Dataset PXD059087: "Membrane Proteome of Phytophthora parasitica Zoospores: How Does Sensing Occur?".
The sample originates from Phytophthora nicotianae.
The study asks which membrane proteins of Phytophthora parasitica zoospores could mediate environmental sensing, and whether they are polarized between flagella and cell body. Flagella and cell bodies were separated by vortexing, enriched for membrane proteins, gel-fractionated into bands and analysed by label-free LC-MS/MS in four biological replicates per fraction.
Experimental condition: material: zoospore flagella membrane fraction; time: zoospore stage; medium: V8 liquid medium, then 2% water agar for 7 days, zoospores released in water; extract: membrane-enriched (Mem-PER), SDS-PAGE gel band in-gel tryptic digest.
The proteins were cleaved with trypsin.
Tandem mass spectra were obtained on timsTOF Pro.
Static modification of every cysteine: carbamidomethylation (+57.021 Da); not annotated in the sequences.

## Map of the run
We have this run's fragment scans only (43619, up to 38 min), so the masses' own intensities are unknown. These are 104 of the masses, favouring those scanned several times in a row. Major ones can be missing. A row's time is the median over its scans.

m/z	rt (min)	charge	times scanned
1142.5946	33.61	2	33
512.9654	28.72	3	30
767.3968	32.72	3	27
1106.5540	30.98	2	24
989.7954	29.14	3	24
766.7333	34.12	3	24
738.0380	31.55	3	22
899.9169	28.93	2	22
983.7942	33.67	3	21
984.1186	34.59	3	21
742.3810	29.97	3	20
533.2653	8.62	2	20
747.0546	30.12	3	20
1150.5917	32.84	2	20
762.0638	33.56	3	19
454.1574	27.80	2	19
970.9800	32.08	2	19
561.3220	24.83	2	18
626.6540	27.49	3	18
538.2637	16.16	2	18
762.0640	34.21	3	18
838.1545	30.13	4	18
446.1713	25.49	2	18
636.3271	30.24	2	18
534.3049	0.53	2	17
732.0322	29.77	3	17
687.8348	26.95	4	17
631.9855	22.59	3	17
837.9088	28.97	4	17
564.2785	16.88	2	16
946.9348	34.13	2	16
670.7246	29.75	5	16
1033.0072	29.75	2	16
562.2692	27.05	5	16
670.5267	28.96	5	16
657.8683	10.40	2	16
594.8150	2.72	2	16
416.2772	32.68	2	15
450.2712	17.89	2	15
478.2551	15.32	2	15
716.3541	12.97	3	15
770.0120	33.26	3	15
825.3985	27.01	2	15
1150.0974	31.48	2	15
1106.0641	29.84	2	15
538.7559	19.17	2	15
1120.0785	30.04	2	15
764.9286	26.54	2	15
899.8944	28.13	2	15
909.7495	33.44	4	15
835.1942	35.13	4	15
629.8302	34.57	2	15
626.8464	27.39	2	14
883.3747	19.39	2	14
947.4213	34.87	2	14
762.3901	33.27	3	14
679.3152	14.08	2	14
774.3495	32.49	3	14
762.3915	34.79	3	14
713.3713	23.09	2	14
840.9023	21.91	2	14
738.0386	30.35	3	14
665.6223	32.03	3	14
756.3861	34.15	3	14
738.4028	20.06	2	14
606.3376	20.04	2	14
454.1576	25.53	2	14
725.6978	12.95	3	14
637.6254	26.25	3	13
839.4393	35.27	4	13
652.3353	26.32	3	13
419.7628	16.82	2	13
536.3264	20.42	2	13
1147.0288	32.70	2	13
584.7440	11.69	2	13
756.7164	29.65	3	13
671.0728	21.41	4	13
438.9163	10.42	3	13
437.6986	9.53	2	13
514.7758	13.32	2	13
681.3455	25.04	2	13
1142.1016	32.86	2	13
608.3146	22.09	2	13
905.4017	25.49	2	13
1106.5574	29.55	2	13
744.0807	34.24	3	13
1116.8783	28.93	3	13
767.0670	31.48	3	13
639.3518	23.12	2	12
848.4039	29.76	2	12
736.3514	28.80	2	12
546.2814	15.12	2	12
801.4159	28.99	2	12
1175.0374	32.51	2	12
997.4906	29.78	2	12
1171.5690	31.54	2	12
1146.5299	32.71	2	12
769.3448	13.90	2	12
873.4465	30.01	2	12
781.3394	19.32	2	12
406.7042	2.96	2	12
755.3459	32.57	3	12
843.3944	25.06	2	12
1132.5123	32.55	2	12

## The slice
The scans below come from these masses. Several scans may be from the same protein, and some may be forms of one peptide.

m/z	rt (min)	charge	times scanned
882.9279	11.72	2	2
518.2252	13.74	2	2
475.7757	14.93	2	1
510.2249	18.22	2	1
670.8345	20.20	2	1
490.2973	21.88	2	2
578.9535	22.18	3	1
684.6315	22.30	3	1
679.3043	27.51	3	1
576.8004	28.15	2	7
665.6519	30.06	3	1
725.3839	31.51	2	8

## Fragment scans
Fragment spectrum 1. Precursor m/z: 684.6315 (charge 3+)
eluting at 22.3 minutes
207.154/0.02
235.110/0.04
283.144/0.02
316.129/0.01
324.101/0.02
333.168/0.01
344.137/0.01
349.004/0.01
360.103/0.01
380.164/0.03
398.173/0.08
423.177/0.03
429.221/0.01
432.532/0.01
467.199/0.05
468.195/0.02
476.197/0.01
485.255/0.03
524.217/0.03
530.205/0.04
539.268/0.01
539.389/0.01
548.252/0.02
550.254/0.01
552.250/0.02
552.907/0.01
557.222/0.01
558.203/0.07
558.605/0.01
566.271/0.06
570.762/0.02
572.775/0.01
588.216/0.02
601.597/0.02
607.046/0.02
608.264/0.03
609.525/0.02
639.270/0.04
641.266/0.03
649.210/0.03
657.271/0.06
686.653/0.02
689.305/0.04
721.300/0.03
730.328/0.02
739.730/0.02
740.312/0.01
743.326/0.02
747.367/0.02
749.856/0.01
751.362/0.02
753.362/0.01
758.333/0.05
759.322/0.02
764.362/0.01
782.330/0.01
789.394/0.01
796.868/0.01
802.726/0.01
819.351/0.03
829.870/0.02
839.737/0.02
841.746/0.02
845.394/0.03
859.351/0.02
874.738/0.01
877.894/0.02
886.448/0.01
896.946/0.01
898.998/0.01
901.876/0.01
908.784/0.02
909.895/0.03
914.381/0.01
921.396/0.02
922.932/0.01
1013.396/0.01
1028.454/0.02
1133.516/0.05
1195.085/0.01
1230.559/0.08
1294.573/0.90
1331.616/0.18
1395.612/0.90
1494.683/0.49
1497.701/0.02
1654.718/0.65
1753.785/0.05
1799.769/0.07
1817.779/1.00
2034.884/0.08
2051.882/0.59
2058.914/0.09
Interpretation: SFYCVTPGNQM(ox)EHFYR 90%
Assignments: y3 485.255, y5 751.362, y10 1294.573, y11 1395.612, y12 1494.683, y13 1654.718, y14 1817.779, b2 235.110, b3 398.173, b4 558.203, b5 657.271, y9-CH4SO 1133.516, y11-CH4SO 1331.616, y11-H2O 2+ 689.305, y13-NH3 2+ 819.351, y14-CH4SO 1753.785, y14-H2O 1799.769, b3-H2O 380.164, b5-H2O 639.270, b6-H2O 740.312, parent 2051.882, internal YC 324.101, internal YCVT 524.217

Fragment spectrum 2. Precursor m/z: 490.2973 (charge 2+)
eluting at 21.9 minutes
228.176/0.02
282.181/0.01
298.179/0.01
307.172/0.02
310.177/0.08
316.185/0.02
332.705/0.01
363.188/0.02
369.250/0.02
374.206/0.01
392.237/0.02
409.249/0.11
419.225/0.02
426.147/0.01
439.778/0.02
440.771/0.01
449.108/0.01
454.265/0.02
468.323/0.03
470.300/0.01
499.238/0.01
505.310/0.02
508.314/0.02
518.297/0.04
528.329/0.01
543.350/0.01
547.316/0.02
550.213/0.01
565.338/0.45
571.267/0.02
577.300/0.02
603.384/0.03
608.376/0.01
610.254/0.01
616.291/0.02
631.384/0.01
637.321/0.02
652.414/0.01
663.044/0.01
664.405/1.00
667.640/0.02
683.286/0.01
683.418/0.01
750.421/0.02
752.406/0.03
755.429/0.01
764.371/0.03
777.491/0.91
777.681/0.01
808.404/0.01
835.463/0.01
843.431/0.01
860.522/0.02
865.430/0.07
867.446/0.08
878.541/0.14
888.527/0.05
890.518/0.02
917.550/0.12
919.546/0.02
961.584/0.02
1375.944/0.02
Interpretation: TTIVGVVYK 99%
Assignments: y2 310.177, y3 409.249, y4 508.314, y5 565.338, y6 664.405, y6 2+ 332.705, y7 777.491, y8 878.541, y8 2+ 439.778, b3 316.185, y8-H2O 860.522, b3-H2O 298.179, b5-H2O 454.265, b7-H2O 652.414, internal IVGV 369.250

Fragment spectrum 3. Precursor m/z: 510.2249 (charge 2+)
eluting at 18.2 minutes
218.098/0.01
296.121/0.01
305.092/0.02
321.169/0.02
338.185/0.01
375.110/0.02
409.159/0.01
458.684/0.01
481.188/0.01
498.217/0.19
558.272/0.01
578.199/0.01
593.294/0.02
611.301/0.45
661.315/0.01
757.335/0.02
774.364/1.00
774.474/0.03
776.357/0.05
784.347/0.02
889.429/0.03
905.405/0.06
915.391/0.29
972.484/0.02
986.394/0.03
Interpretation: NMYLCYR 99%
Assignments: y2 338.185, y3 498.217, y4 611.301, y5 774.364, y6 905.405, b3 409.159, y3-NH3 481.188, y4-H2O 593.294, y5-NH3 757.335, a2 218.098

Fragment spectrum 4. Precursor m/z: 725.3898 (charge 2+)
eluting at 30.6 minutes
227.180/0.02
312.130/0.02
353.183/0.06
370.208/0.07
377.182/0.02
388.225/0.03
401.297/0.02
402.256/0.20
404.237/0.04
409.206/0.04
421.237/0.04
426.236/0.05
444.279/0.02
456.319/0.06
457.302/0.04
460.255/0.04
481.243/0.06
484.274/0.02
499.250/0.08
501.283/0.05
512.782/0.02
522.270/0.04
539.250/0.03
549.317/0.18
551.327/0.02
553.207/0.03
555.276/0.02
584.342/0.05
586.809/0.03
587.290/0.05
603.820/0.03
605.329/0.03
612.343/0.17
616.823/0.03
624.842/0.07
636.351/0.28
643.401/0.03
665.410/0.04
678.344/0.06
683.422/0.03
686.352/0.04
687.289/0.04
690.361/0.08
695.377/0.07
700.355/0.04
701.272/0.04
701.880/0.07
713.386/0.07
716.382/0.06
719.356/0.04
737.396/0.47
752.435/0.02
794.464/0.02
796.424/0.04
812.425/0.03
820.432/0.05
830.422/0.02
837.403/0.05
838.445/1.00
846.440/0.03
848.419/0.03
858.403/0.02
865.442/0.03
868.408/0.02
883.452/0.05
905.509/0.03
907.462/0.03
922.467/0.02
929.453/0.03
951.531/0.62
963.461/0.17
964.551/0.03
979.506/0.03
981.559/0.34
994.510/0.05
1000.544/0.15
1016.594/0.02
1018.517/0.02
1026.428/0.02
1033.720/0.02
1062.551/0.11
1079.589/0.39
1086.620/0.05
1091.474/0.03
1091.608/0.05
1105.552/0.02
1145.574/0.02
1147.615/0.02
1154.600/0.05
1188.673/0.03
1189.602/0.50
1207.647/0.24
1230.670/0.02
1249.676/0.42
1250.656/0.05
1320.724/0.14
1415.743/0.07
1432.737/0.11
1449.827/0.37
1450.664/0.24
Interpretation: ELQQLTTSFGGLR 99%
Assignments: y5 549.317, y6 636.351, y7 737.396, y8 838.445, y9 951.531, y10 1079.589, y11 1207.647, y12 1320.724, b4 499.250, b5 612.343, b6 713.386, b10 1105.552, y8-H2O 820.432, b3-H2O 353.183, b4-H2O 481.243, b6-H2O 695.377, b7-H2O 796.424, b8-H2O 883.452, a5 584.342, parent-H2O 2+ 716.382, internal LQQ 370.208

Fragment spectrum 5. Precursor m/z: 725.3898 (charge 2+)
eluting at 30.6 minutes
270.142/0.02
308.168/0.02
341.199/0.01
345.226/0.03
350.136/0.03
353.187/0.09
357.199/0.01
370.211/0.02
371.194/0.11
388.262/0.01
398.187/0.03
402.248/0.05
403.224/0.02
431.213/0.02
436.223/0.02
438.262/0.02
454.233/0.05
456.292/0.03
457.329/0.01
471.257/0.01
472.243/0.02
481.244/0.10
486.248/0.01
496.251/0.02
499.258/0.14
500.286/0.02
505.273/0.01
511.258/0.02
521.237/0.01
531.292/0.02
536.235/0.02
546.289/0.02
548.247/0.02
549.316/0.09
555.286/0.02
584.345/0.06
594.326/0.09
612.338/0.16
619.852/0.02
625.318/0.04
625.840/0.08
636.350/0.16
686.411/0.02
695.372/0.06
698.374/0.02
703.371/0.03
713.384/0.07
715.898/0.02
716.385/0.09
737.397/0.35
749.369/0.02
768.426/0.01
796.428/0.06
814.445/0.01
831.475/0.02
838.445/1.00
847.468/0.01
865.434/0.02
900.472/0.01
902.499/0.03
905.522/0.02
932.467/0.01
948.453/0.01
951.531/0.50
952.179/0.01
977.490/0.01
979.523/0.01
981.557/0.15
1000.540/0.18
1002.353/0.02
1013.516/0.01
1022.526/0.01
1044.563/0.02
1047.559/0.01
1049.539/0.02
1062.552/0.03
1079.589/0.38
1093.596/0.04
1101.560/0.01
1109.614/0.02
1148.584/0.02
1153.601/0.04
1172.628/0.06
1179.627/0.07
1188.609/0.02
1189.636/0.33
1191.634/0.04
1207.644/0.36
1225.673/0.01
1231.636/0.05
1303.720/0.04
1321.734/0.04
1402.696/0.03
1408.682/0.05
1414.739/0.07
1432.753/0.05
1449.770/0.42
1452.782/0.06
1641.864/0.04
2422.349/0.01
The same precursor as scan 4 and at about the same time. The peaks in common include scan 4's b6, y5, y6, y7, y8, y9, y10 and y11.
Interpretation: ELQQLTTSFGGLR 99%
Assignments: y3 345.226, y4 402.248, y5 549.316, y6 636.350, y7 737.397, y8 838.445, y9 951.531, y10 1079.589, y11 1207.644, b3 371.194, b4 499.258, b5 612.338, b6 713.384, y10-H2O 2+ 531.292, y11-H2O 1189.636, b3-H2O 353.187, b4-H2O 481.244, b5-H2O 594.326, b6-H2O 695.372, b7-H2O 796.428, a4 471.257, a5 584.345, parent-H2O 2+ 716.385, parent 1449.770, internal LQQ 370.211

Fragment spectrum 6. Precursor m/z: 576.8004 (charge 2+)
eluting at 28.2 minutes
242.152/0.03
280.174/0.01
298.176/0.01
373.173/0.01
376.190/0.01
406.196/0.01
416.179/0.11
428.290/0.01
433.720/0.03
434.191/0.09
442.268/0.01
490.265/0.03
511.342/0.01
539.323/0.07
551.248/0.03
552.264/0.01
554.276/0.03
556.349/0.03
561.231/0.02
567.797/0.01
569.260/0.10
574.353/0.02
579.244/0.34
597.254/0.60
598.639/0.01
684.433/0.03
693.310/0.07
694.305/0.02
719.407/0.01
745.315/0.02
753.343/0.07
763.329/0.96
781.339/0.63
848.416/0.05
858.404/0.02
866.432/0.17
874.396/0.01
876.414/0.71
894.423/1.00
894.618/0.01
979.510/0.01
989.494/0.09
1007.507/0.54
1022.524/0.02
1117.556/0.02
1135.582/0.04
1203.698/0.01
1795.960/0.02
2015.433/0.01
Interpretation: no peptide assigned

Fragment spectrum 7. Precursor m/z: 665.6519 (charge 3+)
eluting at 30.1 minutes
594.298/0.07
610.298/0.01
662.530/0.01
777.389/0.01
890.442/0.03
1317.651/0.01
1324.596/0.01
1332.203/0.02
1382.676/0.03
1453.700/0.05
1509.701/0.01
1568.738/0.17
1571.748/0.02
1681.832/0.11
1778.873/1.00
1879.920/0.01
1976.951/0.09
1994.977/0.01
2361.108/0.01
Interpretation: DTPLDASNGPHITDVWEK 90%
Assignments: y6 777.389, y12 1382.676, y13 1453.700, y14 1568.738, y15 1681.832, y16 1778.873, y17 1879.920

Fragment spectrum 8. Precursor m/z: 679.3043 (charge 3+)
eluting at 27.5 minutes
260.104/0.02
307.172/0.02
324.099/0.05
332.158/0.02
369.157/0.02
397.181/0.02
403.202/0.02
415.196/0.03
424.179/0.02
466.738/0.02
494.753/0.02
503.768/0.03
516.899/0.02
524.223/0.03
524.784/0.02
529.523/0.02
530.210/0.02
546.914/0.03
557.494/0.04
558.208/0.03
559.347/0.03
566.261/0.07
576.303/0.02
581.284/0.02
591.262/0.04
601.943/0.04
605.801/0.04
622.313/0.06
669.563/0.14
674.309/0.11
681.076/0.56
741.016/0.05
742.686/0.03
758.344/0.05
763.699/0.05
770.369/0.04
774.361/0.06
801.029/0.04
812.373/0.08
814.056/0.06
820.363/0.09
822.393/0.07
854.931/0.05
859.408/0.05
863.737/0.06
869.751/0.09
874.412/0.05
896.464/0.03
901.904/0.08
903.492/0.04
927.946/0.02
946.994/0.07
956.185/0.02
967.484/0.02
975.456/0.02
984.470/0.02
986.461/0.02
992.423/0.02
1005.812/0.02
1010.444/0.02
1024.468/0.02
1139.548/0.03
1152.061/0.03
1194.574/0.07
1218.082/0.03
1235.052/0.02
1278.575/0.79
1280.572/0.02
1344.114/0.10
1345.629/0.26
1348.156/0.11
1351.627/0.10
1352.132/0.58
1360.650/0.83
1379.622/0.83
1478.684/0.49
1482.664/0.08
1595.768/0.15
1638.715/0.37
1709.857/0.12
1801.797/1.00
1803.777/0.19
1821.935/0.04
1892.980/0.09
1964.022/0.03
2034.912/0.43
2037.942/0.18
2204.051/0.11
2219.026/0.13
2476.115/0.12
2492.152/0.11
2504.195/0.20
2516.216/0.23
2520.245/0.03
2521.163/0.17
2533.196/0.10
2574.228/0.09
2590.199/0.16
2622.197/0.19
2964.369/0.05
Against scan 1, this peptide measures about 15.98 Da lighter. The peaks in common include scan 1's b4. Moved by the same mass: scan 1's y10 to 1278.575, y11 to 1379.622, y12 to 1478.684, y13 to 1638.715, y14 to 1801.797.
Interpretation: SFYCVTPGNQMEHFYR 95%
Assignments: y4 622.313, y7 1010.444, y9 2+ 591.262, y10 1278.575, y11 1379.622, y12 1478.684, y13 1638.715, y13 3+ 546.914, y14 1801.797, b4 558.208, y7-H2O 992.423, a4 530.210, internal YCVT 524.223
Probable co-eluting peptide: AAAILGEHNAVEDANLDLAK (3+, m/z 679.02): y5 559.347, y15 1595.768, y17 1821.935, y18 1892.980, y19 1964.022

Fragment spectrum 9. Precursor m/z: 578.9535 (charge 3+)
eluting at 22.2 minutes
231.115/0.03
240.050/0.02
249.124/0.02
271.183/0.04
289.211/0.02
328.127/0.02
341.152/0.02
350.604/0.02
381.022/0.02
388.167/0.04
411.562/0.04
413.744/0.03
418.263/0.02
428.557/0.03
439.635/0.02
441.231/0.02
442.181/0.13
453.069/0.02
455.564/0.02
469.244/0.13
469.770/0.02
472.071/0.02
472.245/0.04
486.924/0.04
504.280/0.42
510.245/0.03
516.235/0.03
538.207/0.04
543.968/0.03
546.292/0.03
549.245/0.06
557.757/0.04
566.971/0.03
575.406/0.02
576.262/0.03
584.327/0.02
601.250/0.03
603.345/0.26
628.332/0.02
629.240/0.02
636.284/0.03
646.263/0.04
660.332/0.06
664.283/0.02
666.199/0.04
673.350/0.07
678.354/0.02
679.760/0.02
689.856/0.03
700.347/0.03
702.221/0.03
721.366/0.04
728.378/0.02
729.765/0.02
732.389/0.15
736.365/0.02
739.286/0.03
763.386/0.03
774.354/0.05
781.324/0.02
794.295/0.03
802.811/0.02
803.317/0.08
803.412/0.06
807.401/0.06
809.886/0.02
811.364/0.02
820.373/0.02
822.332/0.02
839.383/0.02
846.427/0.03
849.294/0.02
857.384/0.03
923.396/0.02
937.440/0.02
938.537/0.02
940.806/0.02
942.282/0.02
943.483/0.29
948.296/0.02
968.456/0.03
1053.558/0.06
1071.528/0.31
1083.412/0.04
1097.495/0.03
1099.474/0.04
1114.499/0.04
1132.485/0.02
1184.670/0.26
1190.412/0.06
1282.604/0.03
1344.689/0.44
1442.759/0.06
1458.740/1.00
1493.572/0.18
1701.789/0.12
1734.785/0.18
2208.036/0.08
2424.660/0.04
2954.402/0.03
Interpretation: EFNCIKPNEVSELR 99%
Assignments: y4 504.280, y5 603.345, y6 732.389, y7 846.427, y8 943.483, y8 2+ 472.245, y10 1184.670, y11 1344.689, y12 1458.740, y13 2+ 803.412, b5 664.283, y9-H2O 1053.558, y10-NH3 2+ 584.327, y12-NH3 2+ 721.366, b5-H2O 646.263, b6-H2O 774.354, b9-H2O 1114.499, b9-H2O 2+ 557.757, a2 249.124, a5 636.284, internal NCI 388.167, internal KPNE 469.244

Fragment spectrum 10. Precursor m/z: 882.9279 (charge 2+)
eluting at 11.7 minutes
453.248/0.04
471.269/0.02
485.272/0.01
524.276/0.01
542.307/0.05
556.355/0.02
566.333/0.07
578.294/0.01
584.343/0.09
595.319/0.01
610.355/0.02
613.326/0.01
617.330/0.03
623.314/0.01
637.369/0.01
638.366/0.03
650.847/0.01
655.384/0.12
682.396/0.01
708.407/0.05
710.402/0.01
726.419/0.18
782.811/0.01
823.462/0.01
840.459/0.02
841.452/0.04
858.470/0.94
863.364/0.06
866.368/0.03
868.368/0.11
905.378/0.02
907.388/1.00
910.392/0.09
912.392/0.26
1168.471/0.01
Interpretation: unassigned

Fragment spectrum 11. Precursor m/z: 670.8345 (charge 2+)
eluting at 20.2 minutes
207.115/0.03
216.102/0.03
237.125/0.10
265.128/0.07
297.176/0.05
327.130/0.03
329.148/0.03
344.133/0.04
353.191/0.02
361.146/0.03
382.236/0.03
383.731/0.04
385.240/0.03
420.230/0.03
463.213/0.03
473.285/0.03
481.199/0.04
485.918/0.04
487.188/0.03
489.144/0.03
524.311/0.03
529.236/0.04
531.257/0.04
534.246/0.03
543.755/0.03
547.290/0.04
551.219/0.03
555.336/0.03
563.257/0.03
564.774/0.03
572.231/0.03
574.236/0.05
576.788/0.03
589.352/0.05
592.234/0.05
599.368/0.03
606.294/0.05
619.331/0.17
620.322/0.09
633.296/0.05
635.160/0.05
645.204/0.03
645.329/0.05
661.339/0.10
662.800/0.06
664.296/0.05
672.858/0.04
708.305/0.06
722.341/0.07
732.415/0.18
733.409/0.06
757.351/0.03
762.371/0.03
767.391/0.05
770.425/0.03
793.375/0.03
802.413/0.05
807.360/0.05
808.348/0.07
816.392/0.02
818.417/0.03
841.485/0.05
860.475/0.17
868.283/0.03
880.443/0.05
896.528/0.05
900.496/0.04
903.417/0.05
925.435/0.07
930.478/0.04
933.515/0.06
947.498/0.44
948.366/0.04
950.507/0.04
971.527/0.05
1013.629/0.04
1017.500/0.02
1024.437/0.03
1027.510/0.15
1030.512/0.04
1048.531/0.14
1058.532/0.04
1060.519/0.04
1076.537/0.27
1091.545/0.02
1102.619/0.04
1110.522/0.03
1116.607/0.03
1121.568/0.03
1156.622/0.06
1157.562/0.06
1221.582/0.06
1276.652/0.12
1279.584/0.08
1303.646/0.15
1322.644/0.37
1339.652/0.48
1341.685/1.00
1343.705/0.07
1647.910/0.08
Interpretation: TYESQLAQICK 99%
Assignments: y3 420.230, y5 619.331, y6 732.415, y7 860.475, y8 947.498, y9 1076.537, y10 2+ 620.322, b4 481.199, b6 722.341, b7 793.375, y4-NH3 531.257, y8-NH3 930.478, y9-H2O 1058.532, y10-H2O 1221.582, b5-NH3 592.234, b8-H2O 903.417, b9-NH3 1017.500, a2 237.125

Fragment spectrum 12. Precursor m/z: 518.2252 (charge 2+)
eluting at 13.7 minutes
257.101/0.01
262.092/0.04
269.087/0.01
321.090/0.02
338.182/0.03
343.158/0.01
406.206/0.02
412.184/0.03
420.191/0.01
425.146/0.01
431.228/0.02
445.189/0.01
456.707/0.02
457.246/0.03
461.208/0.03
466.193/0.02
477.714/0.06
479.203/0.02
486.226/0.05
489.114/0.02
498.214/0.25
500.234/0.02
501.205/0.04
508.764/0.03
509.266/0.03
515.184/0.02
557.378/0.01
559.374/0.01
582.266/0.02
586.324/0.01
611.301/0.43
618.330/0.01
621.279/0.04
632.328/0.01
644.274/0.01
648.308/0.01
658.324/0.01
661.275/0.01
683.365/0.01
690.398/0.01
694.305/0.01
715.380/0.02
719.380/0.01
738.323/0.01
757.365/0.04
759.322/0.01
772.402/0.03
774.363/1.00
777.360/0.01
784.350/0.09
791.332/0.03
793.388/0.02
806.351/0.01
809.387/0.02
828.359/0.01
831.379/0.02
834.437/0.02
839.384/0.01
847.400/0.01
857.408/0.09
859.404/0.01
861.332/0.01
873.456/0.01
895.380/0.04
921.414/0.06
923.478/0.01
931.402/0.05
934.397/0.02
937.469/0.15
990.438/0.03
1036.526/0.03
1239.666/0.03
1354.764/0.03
Compared with scan 3, the neutral mass is about 16.00 Da heavier. Recurring here: that scan's y2, y3, y4 and y5. Moved by the same mass: that scan's y6 to 921.414.
Interpretation: NM(ox)YLCYR 99%
Assignments: y2 338.182, y3 498.214, y4 611.301, y5 774.363, y6 921.414, y6 2+ 461.208, b3 425.146, b6 861.332, parent-CH4SO 2+ 486.226

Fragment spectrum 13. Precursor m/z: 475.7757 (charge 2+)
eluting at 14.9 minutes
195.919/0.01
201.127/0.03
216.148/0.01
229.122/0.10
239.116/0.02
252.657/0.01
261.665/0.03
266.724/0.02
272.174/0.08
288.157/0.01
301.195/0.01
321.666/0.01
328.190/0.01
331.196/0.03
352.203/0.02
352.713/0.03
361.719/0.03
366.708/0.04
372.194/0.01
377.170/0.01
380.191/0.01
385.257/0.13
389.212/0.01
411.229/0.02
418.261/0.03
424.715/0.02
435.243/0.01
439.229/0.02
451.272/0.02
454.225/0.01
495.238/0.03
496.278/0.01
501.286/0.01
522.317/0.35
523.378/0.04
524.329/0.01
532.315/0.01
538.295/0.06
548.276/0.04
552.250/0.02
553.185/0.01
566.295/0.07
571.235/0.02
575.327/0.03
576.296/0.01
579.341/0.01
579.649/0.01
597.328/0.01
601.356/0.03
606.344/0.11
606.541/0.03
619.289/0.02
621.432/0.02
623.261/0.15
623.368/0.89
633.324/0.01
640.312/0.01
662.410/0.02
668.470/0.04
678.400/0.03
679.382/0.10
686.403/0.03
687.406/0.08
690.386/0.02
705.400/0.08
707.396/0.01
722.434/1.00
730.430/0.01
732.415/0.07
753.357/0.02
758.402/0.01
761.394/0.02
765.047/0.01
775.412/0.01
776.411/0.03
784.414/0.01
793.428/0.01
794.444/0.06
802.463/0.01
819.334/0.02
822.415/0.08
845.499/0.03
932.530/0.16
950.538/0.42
Interpretation: DIVTHIPR 99%
Assignments: y2 272.174, y3 385.257, y4 522.317, y4 2+ 261.665, y5 623.368, y6 722.434, y6 2+ 361.719, y7 2+ 418.261, b2 229.122, b3 328.190, b5 566.295, b6 679.382, y5-NH3 606.344, y6-NH3 705.400, y6-H2O 2+ 352.713, b4-H2O 411.229, b5-H2O 548.276, a2 201.127, internal TH 239.116, internal THI 352.203, internal IVTH 451.272

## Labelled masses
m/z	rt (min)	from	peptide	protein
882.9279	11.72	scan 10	unknown	-
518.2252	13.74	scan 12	NM(ox)YLCYR	Beta-glucosidase btgE (A0A0W8D837)
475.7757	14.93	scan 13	DIVTHIPR	proteasome endopeptidase complex (A0A0W8DC75)
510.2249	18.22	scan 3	NMYLCYR	Beta-glucosidase btgE (A0A0W8D837)
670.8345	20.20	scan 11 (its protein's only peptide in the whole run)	TYESQLAQICK	Coatomer subunit zeta (W2K9U3) (rests on one peptide)
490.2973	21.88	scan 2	TTIVGVVYK	proteasome endopeptidase complex (A0A0W8DC75)
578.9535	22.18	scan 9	EFNCIKPNEVSELR	proteasome endopeptidase complex (A0A0W8DC75)
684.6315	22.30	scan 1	SFYCVTPGNQM(ox)EHFYR	Beta-glucosidase btgE (A0A0W8D837)
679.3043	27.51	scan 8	SFYCVTPGNQMEHFYR	Beta-glucosidase btgE (A0A0W8D837)
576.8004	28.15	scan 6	unknown	-
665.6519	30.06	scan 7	DTPLDASNGPHITDVWEK	Beta-glucosidase btgE (A0A0W8D837)
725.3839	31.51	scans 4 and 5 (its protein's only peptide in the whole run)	ELQQLTTSFGGLR	Prefoldin, alpha subunit (W2IXR6) (rests on one peptide)

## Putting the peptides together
- Scans 1, 3, 7, 8 and 12: 3 peptides of Beta-glucosidase btgE (AM588_10003685, A0A0W8D837). These scans cover residues 237-252, 265-271 and 286-303 of its 309 residues.
- Scans 2, 9 and 13: 3 peptides of proteasome endopeptidase complex (AM588_10006455, A0A0W8DC75). These scans cover residues 53-61, 259-272 and 278-285 of its 312 residues.